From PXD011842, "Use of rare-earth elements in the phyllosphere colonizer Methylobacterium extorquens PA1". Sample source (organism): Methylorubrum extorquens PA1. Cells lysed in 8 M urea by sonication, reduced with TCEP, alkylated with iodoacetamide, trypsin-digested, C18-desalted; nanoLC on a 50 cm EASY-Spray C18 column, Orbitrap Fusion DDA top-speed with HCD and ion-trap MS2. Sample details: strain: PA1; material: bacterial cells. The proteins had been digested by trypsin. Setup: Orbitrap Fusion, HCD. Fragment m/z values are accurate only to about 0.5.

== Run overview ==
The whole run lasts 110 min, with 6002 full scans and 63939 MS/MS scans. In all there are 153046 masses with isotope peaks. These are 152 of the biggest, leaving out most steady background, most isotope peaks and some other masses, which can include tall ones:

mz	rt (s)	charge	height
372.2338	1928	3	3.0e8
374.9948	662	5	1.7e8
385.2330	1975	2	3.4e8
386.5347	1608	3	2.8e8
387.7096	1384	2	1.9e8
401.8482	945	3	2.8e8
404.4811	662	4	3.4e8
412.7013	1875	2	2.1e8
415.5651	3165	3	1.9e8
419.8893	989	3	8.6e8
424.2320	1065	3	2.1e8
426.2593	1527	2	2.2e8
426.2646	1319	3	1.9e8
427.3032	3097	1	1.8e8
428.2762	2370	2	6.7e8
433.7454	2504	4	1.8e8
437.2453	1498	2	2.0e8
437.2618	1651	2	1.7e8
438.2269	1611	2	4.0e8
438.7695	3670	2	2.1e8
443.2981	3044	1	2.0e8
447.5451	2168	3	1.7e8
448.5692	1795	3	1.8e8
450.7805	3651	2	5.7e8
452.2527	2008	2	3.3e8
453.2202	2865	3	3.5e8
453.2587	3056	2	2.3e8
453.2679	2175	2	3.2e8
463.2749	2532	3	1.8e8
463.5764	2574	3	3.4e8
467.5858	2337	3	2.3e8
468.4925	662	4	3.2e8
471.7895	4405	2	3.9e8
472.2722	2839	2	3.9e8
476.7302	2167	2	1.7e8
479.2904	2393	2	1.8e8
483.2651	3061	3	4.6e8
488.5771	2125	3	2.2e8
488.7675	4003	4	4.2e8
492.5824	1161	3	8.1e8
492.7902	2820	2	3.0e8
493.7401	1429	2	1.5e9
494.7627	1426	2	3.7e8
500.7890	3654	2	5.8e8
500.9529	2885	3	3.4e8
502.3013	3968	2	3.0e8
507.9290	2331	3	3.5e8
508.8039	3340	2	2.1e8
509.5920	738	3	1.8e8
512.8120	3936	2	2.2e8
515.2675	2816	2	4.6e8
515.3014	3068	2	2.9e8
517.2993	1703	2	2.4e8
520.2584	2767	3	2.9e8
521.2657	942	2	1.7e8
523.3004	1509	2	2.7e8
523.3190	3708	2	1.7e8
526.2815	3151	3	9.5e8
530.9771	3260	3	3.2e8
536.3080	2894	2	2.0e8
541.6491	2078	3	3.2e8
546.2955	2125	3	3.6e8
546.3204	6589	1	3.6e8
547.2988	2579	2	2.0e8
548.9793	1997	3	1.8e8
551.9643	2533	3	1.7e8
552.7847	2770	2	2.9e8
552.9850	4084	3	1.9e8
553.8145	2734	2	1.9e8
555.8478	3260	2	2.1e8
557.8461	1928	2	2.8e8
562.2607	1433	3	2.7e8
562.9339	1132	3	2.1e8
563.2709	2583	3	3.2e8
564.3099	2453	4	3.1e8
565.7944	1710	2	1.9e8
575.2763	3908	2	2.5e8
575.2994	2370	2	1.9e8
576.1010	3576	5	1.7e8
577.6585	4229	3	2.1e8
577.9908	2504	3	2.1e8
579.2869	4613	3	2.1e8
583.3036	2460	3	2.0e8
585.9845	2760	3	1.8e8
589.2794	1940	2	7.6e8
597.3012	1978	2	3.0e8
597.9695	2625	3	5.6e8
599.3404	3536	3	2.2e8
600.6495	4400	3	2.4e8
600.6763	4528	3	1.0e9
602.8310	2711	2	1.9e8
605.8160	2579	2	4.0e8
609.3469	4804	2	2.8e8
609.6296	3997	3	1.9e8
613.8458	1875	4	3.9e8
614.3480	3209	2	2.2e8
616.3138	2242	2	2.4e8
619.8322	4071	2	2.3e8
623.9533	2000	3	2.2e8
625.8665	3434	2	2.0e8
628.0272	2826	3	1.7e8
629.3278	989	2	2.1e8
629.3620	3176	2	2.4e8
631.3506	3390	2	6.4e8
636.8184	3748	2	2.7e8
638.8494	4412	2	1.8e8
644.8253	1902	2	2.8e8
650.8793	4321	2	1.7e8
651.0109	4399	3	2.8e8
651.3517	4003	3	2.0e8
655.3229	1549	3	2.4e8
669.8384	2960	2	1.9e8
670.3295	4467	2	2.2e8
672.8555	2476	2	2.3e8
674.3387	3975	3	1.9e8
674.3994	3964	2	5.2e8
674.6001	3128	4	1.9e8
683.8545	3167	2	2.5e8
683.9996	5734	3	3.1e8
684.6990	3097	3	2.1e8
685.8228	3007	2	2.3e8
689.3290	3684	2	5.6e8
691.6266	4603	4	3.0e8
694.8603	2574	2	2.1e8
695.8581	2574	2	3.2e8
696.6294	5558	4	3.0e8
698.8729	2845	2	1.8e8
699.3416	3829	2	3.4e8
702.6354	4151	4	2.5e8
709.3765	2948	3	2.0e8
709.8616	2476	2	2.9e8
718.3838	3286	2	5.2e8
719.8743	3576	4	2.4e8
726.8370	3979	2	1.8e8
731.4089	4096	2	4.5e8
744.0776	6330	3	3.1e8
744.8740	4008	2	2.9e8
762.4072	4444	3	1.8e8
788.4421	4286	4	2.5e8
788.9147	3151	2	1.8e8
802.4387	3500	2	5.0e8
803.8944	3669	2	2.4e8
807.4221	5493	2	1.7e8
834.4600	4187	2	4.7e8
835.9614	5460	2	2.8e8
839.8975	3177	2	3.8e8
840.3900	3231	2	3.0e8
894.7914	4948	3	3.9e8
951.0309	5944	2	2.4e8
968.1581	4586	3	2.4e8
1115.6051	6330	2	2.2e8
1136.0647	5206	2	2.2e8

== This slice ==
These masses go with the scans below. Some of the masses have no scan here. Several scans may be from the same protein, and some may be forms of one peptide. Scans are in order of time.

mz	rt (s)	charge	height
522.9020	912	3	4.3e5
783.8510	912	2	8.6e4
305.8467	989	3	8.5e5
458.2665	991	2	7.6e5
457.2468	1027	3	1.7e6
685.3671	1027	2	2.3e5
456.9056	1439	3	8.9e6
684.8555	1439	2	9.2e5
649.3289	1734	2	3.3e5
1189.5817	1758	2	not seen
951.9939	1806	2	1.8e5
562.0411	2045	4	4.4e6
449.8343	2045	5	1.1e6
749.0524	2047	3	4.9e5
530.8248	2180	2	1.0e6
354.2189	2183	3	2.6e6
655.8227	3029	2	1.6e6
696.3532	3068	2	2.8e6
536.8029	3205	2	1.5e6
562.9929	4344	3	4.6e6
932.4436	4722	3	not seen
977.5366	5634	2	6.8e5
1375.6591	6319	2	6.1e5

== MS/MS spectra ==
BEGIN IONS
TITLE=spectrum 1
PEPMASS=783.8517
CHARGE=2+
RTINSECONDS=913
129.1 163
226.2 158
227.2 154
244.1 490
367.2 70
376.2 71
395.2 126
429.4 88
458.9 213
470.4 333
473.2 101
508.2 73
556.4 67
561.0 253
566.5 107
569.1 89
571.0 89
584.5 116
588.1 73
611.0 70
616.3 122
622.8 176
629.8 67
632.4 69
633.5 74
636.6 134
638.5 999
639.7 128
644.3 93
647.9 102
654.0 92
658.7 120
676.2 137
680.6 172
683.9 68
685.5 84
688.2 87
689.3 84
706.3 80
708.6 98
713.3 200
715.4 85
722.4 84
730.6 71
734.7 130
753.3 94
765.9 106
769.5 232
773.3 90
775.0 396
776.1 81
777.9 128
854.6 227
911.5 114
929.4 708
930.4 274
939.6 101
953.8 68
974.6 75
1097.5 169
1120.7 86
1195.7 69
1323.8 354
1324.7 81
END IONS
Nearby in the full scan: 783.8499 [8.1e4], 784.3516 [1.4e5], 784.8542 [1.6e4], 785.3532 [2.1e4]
Matches: {"SETEHETDPAPEPK": "99%"}
From: Uncharacterized protein (TK0001_1677, A0A2N9ALQ7, Methylorubrum extorquens)
Fragment matches: 244.1 -> y2, 470.4 -> y4, 638.5 -> y6, 753.3 -> y7, 854.6 -> y8, 1120.7 -> y10, 561.0 -> y10 2+, 676.2 -> y12 2+, 584.5 -> b5, 713.3 -> b6, 929.4 -> b8, 1097.5 -> b10, 1323.8 -> b12, 129.1 -> y1-H2O, 226.2 -> y2-H2O, 429.4 -> b4-H2O, 566.5 -> b5-H2O, 911.5 -> b8-H2O, 556.4 -> a5, 685.5 -> a6, 775.0 -> parent-H2O 2+, 639.7 -> y6 13C, 930.4 -> b8 13C, 1324.7 -> b12 13C

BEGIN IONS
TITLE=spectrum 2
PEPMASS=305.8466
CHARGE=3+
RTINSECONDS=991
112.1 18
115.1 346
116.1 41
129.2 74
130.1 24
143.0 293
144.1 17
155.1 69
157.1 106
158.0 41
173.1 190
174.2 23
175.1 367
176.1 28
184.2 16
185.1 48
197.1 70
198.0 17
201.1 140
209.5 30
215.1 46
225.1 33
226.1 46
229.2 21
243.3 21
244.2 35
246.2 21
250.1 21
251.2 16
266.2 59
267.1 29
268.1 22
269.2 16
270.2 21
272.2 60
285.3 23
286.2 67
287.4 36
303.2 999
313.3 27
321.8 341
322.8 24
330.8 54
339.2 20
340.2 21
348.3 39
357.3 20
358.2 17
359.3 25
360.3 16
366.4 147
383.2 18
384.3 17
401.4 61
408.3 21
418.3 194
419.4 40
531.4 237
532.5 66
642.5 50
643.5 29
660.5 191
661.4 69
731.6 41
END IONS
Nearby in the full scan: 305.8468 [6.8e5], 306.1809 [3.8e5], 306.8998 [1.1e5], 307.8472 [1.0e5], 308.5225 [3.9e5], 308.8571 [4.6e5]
Matches: {"IAAELDKR": "99%"}
From: dITP/XTP pyrophosphatase (TK0001_6056, A0A2N9AZ69, Methylorubrum extorquens)
Fragment matches: 175.1 -> y1, 303.2 -> y2, 418.3 -> y3, 531.4 -> y4, 266.2 -> y4 2+, 660.5 -> y5, 330.8 -> y5 2+, 366.4 -> y6 2+, 185.1 -> b2, 321.8 -> y5-H2O 2+, 157.1 -> a2 or y1-H2O, 419.4 -> y3 13C, 532.5 -> y4 13C, 661.4 -> y5 13C

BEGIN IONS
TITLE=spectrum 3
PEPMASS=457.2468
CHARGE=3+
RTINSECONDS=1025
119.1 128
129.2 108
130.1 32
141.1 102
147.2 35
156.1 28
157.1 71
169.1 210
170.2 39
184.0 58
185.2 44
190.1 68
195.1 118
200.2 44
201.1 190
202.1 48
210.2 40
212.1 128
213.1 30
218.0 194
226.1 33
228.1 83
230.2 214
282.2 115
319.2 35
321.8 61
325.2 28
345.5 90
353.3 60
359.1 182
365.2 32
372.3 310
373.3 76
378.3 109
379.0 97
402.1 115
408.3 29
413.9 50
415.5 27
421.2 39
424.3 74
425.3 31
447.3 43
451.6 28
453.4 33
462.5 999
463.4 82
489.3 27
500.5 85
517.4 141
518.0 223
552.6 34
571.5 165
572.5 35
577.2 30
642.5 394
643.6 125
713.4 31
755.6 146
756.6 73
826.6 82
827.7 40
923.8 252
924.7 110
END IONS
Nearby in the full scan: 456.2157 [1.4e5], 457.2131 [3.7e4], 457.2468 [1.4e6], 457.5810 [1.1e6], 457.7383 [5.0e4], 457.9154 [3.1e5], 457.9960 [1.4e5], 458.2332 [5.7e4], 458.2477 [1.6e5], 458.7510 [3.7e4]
Matches: {"GC(cam)TQPAIAAKPGAK": "98%"}
From: Organic solvent tolerance protein OstA (KEC54_14165, A0AAX3WAX1, Methylorubrum extorquens)
Fragment matches: 147.2 -> y1, 372.3 -> y4, 500.5 -> y5, 571.5 -> y6, 642.5 -> y7, 321.8 -> y7 2+, 755.6 -> y8, 378.3 -> y8 2+, 826.6 -> y9, 413.9 -> y9 2+, 923.8 -> y10, 462.5 -> y10 2+, 319.2 -> b3, 447.3 -> b4, 129.2 -> y1-H2O, 190.1 -> a2, 218.0 -> b2 or y2, 373.3 -> y4 13C, 572.5 -> y6 13C, 643.6 -> y7 13C, 756.6 -> y8 13C, 827.7 -> y9 13C, 924.7 -> y10 13C

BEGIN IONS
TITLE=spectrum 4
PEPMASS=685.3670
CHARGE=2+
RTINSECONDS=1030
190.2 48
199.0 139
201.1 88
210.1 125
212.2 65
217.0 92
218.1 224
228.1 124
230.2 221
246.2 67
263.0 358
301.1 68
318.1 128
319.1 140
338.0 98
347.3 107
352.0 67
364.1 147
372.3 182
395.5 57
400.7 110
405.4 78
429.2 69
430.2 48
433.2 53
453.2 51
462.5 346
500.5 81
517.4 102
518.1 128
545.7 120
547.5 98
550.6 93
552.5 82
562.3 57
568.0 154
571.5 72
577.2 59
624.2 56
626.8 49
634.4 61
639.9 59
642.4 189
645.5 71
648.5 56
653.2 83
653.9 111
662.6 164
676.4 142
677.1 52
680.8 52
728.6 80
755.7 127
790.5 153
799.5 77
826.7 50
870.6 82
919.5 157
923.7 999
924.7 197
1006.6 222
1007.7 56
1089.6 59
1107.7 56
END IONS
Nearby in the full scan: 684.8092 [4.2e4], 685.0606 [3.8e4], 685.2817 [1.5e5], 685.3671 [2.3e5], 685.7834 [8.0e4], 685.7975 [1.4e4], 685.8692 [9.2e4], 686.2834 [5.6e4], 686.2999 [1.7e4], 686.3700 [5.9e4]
Same neutral mass as scan 3, at another charge and at about the same time. Shared peaks include scan 3's b3, y4, y6, y7, y9, y10 and y10 2+.
Matches: {"GC(cam)TQPAIAAKPGAK": "99%"}
From: Organic solvent tolerance protein OstA (KEC54_14165, A0AAX3WAX1, Methylorubrum extorquens)
Fragment matches: 372.3 -> y4, 571.5 -> y6, 642.4 -> y7, 826.7 -> y9, 923.7 -> y10, 462.5 -> y10 2+, 319.1 -> b3, 799.5 -> b8, 201.1 -> y2-NH3, 301.1 -> b3-H2O, 429.2 -> b4-H2O, 190.2 -> a2, 218.1 -> b2 or y2, 676.4 -> parent-H2O 2+, 924.7 -> y10 13C

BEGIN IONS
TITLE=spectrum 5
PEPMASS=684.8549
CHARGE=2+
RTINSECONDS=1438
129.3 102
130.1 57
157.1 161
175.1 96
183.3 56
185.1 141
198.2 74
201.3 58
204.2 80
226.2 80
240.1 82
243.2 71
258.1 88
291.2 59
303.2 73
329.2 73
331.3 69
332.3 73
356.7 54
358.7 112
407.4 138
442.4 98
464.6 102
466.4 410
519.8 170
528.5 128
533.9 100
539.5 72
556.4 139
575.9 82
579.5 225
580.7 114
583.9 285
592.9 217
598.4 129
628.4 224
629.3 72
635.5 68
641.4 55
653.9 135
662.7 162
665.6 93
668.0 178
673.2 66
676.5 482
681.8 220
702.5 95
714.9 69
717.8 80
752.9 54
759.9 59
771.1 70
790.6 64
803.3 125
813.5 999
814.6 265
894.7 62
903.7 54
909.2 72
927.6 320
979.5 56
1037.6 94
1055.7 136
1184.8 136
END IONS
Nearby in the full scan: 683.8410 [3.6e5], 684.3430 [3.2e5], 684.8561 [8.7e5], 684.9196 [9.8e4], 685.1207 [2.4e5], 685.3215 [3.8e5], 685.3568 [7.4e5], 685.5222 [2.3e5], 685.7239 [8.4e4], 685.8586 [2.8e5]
Matches: {"IAEQNPHLYQR": "99%"}
From: Integration host factor subunit beta (Mchl_0121, B7L1H7, Methylorubrum extorquens)
Fragment matches: 303.2 -> y2, 466.4 -> y3, 579.5 -> y4, 358.7 -> y5 2+, 813.5 -> y6, 407.4 -> y6 2+, 927.6 -> y7, 464.6 -> y7 2+, 1055.7 -> y8, 528.5 -> y8 2+, 1184.8 -> y9, 592.9 -> y9 2+, 628.4 -> y10 2+, 185.1 -> b2, 442.4 -> b4, 556.4 -> b5, 790.6 -> b7, 903.7 -> b8, 533.9 -> b9 2+, 1037.6 -> y8-H2O, 583.9 -> y9-H2O 2+, 539.5 -> b5-NH3, 635.5 -> b6-H2O, 157.1 -> a2 or y1-H2O, 814.6 -> y6 13C

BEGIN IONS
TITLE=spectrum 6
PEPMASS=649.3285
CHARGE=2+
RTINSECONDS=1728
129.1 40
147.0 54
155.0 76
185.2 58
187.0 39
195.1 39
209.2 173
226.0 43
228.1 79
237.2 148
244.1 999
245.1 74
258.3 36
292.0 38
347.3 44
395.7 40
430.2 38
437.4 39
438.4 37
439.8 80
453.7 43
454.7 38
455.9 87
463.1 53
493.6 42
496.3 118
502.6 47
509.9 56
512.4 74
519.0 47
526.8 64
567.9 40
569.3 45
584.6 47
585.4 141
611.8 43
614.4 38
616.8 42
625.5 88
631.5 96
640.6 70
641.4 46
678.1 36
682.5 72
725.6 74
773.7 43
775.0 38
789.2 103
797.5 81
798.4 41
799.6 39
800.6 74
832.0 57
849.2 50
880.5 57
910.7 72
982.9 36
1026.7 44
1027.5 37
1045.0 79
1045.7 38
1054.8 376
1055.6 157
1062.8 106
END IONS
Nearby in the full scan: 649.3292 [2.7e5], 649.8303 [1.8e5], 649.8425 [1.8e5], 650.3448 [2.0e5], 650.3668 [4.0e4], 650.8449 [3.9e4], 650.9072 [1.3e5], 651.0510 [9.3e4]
Matches: {"LNRAGIGDEQPGA": "99%"}
From: Integration host factor subunit beta (Mchl_0121, B7L1H7, Methylorubrum extorquens)
Fragment matches: 244.1 -> y3, 228.1 -> b2, 512.4 -> b5, 625.5 -> b6, 682.5 -> b7, 797.5 -> b8, 1054.8 -> b10, 129.1 -> y2-H2O, 437.4 -> b4-H2O, 798.4 -> b8 13C

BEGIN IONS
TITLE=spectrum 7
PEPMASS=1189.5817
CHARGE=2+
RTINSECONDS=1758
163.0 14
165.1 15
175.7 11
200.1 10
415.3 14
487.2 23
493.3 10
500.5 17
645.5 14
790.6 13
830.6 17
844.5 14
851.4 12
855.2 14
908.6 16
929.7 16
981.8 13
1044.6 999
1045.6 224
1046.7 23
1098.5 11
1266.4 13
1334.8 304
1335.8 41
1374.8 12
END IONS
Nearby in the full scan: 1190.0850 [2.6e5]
Matches: {"WAGPDKDFSGAMARIAAELDTR": "60%"}
From: a variant or close relative of dITP/XTP pyrophosphatase (TK0001_6056, A0A2N9AZ69, Methylorubrum extorquens), if the peptide is right
Fragment matches: 1044.6 -> y9, 1334.8 -> b13, 487.2 -> y4-NH3, 1045.6 -> y9 13C, 1335.8 -> b13 13C

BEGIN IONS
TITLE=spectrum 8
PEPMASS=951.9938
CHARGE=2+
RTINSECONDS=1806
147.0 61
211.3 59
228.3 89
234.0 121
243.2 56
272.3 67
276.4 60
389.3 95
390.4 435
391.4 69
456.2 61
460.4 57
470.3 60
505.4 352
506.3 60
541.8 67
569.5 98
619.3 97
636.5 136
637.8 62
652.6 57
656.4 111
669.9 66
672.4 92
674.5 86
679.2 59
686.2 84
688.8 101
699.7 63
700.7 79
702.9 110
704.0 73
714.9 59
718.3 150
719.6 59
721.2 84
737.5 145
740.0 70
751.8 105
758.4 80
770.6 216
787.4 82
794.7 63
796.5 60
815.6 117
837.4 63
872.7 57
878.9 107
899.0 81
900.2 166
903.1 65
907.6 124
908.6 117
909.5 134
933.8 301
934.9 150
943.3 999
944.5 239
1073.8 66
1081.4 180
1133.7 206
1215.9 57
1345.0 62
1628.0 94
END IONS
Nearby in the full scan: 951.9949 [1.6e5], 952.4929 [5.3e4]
Matches: {"VQTTEEAAERSGLAALEK": "99%"}
From: DUF1508 domain-containing protein (BK022_15025, A0A1S1P5Y1, Methylorubrum extorquens)
Fragment matches: 147.0 -> y1, 276.4 -> y2, 389.3 -> y3, 460.4 -> y4, 944.5 -> y9, 1073.8 -> y10, 1215.9 -> y12, 737.5 -> y14 2+, 228.3 -> b2, 1628.0 -> b16, 878.9 -> b17 2+, 211.3 -> b2-NH3, 943.3 -> parent-H2O 2+

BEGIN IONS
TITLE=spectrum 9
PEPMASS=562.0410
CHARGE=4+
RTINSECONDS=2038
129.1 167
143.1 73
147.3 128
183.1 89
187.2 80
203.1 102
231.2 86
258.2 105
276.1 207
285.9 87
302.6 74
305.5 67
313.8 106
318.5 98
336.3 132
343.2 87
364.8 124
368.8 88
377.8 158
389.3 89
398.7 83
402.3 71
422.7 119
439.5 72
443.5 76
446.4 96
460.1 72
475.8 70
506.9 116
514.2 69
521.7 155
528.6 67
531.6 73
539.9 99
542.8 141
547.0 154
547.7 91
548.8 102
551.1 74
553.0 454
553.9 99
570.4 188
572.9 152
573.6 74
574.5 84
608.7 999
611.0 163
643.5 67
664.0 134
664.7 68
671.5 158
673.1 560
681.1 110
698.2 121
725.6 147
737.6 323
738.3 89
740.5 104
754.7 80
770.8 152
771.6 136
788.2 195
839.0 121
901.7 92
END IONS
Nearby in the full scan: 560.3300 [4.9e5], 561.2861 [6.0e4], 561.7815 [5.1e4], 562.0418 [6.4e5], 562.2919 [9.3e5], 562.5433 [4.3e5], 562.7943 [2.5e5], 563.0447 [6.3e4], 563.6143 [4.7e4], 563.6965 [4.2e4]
Relative to scan 8, the neutral mass is about 342.16 Da heavier. Recurring here: scan 8's y1, y2, y3 and y14 2+. Shifted by that mass: scan 8's b2 to 570.4 (b5 here).
Matches: {"ADRVQTTEEAAERSGLAALEK": "99%"}
From: DUF1508 domain-containing protein (BK022_15025, A0A1S1P5Y1, Methylorubrum extorquens)
Fragment matches: 147.3 -> y1, 276.1 -> y2, 389.3 -> y3, 531.6 -> y5, 572.9 -> y11 2+, 608.7 -> y12 2+, 673.1 -> y13 2+, 737.6 -> y14 2+, 788.2 -> y15 2+, 725.6 -> y20 3+, 187.2 -> b2, 343.2 -> b3, 570.4 -> b5, 285.9 -> b5 2+, 671.5 -> b6, 336.3 -> b6 2+, 901.7 -> b8, 258.2 -> y2-H2O, 528.6 -> y10-H2O 2+, 643.5 -> a6

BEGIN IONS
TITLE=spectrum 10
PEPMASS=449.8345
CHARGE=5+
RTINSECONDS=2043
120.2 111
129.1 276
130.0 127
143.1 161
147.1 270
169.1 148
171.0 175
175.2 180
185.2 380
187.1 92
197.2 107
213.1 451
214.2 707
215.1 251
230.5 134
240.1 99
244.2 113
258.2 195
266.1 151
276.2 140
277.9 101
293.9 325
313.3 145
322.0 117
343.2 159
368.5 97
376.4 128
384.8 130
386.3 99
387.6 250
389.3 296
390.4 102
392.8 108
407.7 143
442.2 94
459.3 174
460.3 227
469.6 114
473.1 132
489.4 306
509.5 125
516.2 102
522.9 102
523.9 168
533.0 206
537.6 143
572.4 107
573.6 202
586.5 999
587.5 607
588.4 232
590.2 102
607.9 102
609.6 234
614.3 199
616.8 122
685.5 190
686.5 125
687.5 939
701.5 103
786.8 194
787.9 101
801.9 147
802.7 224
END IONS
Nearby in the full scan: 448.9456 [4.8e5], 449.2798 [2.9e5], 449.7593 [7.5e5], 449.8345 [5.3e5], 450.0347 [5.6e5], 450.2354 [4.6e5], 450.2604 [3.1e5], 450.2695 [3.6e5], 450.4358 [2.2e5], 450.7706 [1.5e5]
Same neutral mass as scan 9, at another charge and at about the same time. Recurring here: scan 9's b2, b3, y1, y2 and y3.
Matches: {"ADRVQTTEEAAERSGLAALEK": "99%"}
From: DUF1508 domain-containing protein (BK022_15025, A0A1S1P5Y1, Methylorubrum extorquens)
Fragment matches: 147.1 -> y1, 276.2 -> y2, 389.3 -> y3, 460.3 -> y4, 701.5 -> y7, 537.6 -> y10 2+, 187.1 -> b2, 343.2 -> b3, 586.5 -> b11 2+, 129.1 -> y1-H2O, 442.2 -> b4 or y4-H2O, 390.4 -> y3 13C

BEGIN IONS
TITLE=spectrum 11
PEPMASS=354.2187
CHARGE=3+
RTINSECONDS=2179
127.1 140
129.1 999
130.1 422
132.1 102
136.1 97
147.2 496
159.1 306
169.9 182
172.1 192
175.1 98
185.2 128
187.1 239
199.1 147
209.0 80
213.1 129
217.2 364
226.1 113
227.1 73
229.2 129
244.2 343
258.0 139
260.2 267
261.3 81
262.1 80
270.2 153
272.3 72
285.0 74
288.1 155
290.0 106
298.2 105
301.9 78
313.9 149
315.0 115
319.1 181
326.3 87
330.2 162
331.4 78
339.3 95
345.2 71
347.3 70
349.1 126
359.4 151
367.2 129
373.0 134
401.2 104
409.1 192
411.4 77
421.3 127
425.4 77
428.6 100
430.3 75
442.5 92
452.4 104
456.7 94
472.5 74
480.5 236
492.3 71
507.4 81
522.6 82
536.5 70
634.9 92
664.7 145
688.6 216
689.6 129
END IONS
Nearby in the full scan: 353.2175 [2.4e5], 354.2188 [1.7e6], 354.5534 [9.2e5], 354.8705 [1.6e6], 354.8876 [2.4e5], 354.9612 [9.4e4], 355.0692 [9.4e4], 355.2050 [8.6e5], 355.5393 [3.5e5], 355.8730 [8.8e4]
Matches: {"MIKSELVLK": "95%"}
From: Integration host factor subunit beta (Mchl_0121, B7L1H7, Methylorubrum extorquens)
Fragment matches: 147.2 -> y1, 260.2 -> y2, 359.4 -> y3, 472.5 -> y4, 409.1 -> y7 2+, 187.1 -> b3 2+, 401.2 -> b7 2+, 129.1 -> y1-H2O, 217.2 -> a2

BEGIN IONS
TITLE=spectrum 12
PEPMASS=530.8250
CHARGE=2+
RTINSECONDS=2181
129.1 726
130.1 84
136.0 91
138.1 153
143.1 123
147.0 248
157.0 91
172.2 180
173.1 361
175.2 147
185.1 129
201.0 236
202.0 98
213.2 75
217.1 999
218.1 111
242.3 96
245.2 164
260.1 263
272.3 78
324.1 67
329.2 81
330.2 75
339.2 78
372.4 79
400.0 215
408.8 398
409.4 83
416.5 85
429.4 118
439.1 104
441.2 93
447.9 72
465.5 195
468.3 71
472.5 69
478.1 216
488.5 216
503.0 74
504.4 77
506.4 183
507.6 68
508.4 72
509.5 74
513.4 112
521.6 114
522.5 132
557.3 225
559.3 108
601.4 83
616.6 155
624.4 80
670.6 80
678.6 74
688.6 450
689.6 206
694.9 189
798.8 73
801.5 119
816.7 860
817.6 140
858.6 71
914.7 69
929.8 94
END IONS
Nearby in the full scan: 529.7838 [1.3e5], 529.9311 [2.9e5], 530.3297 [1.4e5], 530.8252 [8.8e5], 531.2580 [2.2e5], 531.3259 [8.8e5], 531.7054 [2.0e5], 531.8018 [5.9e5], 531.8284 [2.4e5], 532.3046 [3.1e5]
The same neutral mass as scan 11, in a different charge state and at about the same time. The peaks in common include scan 11's y1, y2, y4 and y7 2+.
Matches: {"MIKSELVLK": "99%"}
From: Integration host factor subunit beta (Mchl_0121, B7L1H7, Methylorubrum extorquens)
Fragment matches: 147.0 -> y1, 260.1 -> y2, 472.5 -> y4, 601.4 -> y5, 688.6 -> y6, 816.7 -> y7, 408.8 -> y7 2+, 929.8 -> y8, 465.5 -> y8 2+, 245.2 -> b2, 801.5 -> b7, 914.7 -> b8, 129.1 -> y1-H2O, 242.3 -> y2-H2O, 217.1 -> a2, 689.6 -> y6 13C, 817.6 -> y7 13C

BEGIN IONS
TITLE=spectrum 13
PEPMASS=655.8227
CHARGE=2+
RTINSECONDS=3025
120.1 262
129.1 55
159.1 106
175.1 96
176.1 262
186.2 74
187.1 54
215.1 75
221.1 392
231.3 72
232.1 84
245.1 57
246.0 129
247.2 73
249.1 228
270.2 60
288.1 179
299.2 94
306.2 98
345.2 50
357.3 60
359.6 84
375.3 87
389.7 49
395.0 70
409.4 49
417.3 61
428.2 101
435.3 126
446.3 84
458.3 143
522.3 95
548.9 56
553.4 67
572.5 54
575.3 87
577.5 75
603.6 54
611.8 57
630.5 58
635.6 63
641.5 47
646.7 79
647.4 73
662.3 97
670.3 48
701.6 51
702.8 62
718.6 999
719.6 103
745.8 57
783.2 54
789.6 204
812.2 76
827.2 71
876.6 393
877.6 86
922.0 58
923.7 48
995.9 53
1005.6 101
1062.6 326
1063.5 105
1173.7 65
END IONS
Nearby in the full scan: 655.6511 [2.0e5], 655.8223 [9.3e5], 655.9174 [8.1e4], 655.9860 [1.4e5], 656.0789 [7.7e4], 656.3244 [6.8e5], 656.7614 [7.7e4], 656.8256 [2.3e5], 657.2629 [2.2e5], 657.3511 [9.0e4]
Matches: {"FTGESAPVFEAR": "99%"}
From: Putative acetyltransferase, putative N-acetylase of ribosomal proteins (TK0001_0922, A0A2N9AJK3, Methylorubrum extorquens)
Fragment matches: 175.1 -> y1, 246.0 -> y2, 375.3 -> y3, 718.6 -> y6, 876.6 -> y8, 1005.6 -> y9, 1062.6 -> y10, 249.1 -> b2, 306.2 -> b3, 435.3 -> b4, 357.3 -> y3-H2O, 701.6 -> y6-NH3, 231.3 -> b2-H2O, 288.1 -> b3-H2O, 417.3 -> b4-H2O, 575.3 -> b6-H2O, 221.1 -> a2, 522.3 -> b5 or y4, 789.6 -> y7 or b8, 719.6 -> y6 13C, 877.6 -> y8 13C, 1063.5 -> y10 13C

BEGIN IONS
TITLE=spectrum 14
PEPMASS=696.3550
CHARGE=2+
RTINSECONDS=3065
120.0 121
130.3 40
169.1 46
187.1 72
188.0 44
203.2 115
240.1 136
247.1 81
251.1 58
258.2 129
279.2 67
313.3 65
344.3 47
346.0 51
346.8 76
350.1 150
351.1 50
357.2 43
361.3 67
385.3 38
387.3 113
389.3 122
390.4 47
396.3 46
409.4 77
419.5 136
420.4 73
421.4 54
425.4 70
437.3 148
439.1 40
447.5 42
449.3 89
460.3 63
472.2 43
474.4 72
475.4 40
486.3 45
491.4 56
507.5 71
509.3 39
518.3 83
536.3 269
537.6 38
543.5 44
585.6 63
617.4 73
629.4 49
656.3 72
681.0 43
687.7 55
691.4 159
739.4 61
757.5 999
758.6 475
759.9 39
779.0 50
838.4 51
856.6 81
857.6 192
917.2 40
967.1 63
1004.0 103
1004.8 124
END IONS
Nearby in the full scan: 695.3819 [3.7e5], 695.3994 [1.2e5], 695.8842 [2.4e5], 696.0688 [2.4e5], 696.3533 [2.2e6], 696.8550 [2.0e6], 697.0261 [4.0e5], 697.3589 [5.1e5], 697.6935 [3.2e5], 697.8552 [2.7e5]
Matches: {"VSAMFVPGEAGQAK": "99%"}
From: Organic solvent tolerance protein OstA (KEC54_14165, A0AAX3WAX1, Methylorubrum extorquens)
Fragment matches: 474.4 -> y5, 757.5 -> y8, 856.6 -> y9, 187.1 -> b2, 258.2 -> b3, 389.3 -> b4, 536.3 -> b5, 130.3 -> y1-NH3, 385.3 -> y4-H2O, 739.4 -> y8-H2O, 169.1 -> b2-H2O, 240.1 -> b3-H2O, 518.3 -> b5-H2O, 617.4 -> b6-H2O, 361.3 -> a4, 120.0 -> immonium F, 758.6 -> y8 13C

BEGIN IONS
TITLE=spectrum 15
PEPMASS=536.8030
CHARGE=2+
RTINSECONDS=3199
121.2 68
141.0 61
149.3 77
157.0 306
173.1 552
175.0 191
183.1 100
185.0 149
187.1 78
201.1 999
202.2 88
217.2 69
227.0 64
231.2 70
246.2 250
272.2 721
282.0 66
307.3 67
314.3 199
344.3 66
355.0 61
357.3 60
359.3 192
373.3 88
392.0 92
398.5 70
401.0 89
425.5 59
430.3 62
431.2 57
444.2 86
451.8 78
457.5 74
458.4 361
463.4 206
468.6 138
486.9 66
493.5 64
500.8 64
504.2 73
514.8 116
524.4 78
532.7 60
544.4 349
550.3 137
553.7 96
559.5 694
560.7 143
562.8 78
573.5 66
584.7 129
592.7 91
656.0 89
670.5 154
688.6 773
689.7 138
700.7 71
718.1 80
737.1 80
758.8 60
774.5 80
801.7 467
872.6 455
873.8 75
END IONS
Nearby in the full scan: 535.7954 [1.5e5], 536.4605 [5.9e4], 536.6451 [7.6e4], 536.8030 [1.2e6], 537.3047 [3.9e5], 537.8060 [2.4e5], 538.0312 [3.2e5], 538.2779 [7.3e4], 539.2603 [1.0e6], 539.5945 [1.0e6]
Matches: {"AEALETVLAR": "99%"}
From: Molybdopterin-guanine dinucleotide biosynthesis protein B (BK022_27750, A0A1S1NKY1, Methylorubrum extorquens)
Fragment matches: 246.2 -> y2, 359.3 -> y3, 458.4 -> y4, 559.5 -> y5, 688.6 -> y6, 801.7 -> y7, 872.6 -> y8, 201.1 -> b2, 272.2 -> b3, 670.5 -> y6-H2O, 183.1 -> b2-H2O, 173.1 -> a2, 357.3 -> a4, 560.7 -> y5 13C, 689.7 -> y6 13C

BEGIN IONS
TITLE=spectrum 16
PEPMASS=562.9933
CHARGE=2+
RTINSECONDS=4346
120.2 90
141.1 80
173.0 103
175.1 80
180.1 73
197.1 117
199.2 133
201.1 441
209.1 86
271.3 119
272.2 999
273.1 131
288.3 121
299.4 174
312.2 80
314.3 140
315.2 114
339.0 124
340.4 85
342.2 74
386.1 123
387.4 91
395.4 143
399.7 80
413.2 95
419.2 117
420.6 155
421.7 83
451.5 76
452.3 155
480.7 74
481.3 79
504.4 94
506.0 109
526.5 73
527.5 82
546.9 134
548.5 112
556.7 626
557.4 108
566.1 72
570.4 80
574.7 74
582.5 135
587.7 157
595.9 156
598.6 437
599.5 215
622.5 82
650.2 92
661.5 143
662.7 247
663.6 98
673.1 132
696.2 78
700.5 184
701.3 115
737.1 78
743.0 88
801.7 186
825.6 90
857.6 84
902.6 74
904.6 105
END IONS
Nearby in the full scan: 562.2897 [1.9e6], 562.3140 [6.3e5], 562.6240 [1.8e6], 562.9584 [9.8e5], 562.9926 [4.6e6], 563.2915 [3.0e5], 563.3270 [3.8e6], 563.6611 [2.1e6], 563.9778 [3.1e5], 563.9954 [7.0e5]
Matches: no peptide assigned

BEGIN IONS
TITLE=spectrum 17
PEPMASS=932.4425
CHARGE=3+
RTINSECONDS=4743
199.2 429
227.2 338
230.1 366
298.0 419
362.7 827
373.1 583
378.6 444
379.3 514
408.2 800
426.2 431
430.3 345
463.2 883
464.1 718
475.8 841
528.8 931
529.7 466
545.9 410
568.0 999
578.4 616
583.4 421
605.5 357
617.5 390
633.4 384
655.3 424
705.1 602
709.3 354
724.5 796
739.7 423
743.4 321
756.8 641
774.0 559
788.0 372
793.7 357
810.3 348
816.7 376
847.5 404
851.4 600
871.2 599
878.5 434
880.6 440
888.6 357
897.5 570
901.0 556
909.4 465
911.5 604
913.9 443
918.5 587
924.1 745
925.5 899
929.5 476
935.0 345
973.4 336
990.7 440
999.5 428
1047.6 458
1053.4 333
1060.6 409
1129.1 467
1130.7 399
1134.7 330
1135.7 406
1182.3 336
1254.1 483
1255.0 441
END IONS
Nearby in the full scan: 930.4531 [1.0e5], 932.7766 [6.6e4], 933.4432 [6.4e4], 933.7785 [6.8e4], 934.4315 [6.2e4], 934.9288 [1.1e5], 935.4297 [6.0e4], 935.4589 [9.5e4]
Matches: unassigned

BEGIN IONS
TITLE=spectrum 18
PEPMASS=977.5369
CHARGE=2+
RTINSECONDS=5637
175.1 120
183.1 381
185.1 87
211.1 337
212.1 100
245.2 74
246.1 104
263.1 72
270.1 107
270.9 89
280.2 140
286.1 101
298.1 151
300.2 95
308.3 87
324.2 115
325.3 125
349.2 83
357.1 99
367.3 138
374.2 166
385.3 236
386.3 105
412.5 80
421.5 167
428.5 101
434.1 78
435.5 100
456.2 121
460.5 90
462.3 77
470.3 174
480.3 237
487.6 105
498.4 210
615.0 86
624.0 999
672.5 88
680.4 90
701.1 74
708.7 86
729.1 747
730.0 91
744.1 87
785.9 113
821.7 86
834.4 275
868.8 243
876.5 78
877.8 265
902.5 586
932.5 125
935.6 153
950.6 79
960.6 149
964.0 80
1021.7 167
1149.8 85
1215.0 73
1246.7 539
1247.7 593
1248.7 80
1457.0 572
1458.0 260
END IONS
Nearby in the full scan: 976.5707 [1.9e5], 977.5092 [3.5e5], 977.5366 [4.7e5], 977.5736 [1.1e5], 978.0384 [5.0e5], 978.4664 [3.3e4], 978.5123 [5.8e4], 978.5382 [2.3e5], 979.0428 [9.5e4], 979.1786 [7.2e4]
Matches: {"ISSPLPLPEAESFVIQAR": "99%"}
From: Putative acetyltransferase, putative N-acetylase of ribosomal proteins (TK0001_0922, A0A2N9AJK3, Methylorubrum extorquens)
Fragment matches: 175.1 -> y1, 374.2 -> y3, 1149.8 -> y10, 1246.7 -> y11, 624.0 -> y11 2+, 1457.0 -> y13, 729.1 -> y13 2+, 877.8 -> y16 2+, 385.3 -> b4, 498.4 -> b5, 183.1 -> b2-H2O, 367.3 -> b4-H2O, 480.3 -> b5-H2O, 470.3 -> y4-NH3 or a5, 680.4 -> y12 2+ or a7, 1458.0 -> y13 13C

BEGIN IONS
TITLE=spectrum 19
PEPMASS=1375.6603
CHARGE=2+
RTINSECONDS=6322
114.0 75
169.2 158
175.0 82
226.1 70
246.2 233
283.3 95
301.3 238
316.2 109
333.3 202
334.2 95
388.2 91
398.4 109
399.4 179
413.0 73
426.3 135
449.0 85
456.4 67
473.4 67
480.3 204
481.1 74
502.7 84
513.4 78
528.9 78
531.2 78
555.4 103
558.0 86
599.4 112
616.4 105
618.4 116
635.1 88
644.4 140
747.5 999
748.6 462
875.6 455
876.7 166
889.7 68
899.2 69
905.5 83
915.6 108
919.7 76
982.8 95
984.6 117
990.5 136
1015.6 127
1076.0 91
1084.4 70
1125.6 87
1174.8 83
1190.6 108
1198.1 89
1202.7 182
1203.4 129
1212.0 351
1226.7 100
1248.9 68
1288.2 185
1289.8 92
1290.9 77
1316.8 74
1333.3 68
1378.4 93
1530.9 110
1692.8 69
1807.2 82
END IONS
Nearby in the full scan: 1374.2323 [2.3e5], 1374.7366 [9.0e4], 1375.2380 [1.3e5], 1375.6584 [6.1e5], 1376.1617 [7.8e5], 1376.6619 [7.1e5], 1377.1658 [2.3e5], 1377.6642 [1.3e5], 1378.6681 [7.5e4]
Matches: {"ASGLPAFADDSGLC(cam)VDALDGAPGLFSAR": "90%"}
From: dITP/XTP pyrophosphatase (TK0001_6056, A0A2N9AZ69, Methylorubrum extorquens)
Fragment matches: 246.2 -> y2, 333.3 -> y3, 480.3 -> y4, 747.5 -> y7, 875.6 -> y9, 990.5 -> y10, 1174.8 -> y12, 1289.8 -> y13, 1212.0 -> y24 2+, 426.3 -> b5, 644.4 -> b7, 1202.7 -> b13, 316.2 -> y3-NH3, 1530.9 -> y15-H2O, 301.3 -> a4, 398.4 -> a5, 616.4 -> a7, 481.1 -> y4 13C, 748.6 -> y7 13C, 876.7 -> y9 13C, 1290.9 -> y13 13C

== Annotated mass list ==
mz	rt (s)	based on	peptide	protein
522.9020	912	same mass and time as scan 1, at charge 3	SETEHETDPAPEPK	Uncharacterized protein (A0A2N9ALQ7)
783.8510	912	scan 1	SETEHETDPAPEPK	Uncharacterized protein (A0A2N9ALQ7)
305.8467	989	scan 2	IAAELDKR	dITP/XTP pyrophosphatase (A0A2N9AZ69)
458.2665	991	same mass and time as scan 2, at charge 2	IAAELDKR	dITP/XTP pyrophosphatase (A0A2N9AZ69)
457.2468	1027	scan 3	GC(cam)TQPAIAAKPGAK	Organic solvent tolerance protein OstA (A0AAX3WAX1)
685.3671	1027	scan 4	GC(cam)TQPAIAAKPGAK	Organic solvent tolerance protein OstA (A0AAX3WAX1)
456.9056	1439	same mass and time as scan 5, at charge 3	IAEQNPHLYQR	Integration host factor subunit beta (B7L1H7)
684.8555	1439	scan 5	IAEQNPHLYQR	Integration host factor subunit beta (B7L1H7)
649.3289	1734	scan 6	LNRAGIGDEQPGA	Integration host factor subunit beta (B7L1H7)
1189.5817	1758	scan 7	WAGPDKDFSGAMARIAAELDTR (uncertain)	a variant or close relative of dITP/XTP pyrophosphatase (A0A2N9AZ69), if the peptide is right
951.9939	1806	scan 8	VQTTEEAAERSGLAALEK	DUF1508 domain-containing protein (A0A1S1P5Y1)
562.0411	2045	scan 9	ADRVQTTEEAAERSGLAALEK	DUF1508 domain-containing protein (A0A1S1P5Y1)
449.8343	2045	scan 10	ADRVQTTEEAAERSGLAALEK	DUF1508 domain-containing protein (A0A1S1P5Y1)
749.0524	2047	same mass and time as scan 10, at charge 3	ADRVQTTEEAAERSGLAALEK	DUF1508 domain-containing protein (A0A1S1P5Y1)
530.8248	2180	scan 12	MIKSELVLK	Integration host factor subunit beta (B7L1H7)
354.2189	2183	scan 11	MIKSELVLK	Integration host factor subunit beta (B7L1H7)
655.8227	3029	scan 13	FTGESAPVFEAR	Putative acetyltransferase, putative N-acetylase of ribosomal proteins (A0A2N9AJK3)
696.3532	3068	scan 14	VSAMFVPGEAGQAK	Organic solvent tolerance protein OstA (A0AAX3WAX1)
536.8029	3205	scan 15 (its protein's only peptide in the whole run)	AEALETVLAR	Molybdopterin-guanine dinucleotide biosynthesis protein B (A0A1S1NKY1) (rests on one peptide)
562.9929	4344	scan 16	unassigned	-
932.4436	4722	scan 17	unassigned	-
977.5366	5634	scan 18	ISSPLPLPEAESFVIQAR	Putative acetyltransferase, putative N-acetylase of ribosomal proteins (A0A2N9AJK3)
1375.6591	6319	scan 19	ASGLPAFADDSGLC(cam)VDALDGAPGLFSAR	dITP/XTP pyrophosphatase (A0A2N9AZ69)

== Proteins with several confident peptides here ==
- Scans 2 and 19: 2 peptides of dITP/XTP pyrophosphatase (TK0001_6056, A0A2N9AZ69, Methylorubrum extorquens). These scans cover residues 67-94 and 109-116 of its 211 residues. Scan 7 may belong here too.
- Scans 3, 4 and 14: 2 peptides of Organic solvent tolerance protein OstA (KEC54_14165, A0AAX3WAX1, Methylorubrum extorquens). These scans cover residues 196-209 and 215-228 of its 246 residues.
- Scans 5, 6, 11 and 12: 3 peptides of Integration host factor subunit beta (Mchl_0121, B7L1H7, Methylorubrum extorquens). These scans cover residues 1-20 and 90-102 of its 102 residues.
- Scans 8, 9 and 10: 2 peptides of DUF1508 domain-containing protein (BK022_15025, A0A1S1P5Y1, Methylorubrum extorquens). These scans cover residues 37-57 of its 64 residues.
- Scans 13 and 18: 2 peptides of Putative acetyltransferase, putative N-acetylase of ribosomal proteins (TK0001_0922, A0A2N9AJK3, Methylorubrum extorquens). These scans cover residues 47-64 and 159-170 of its 199 residues.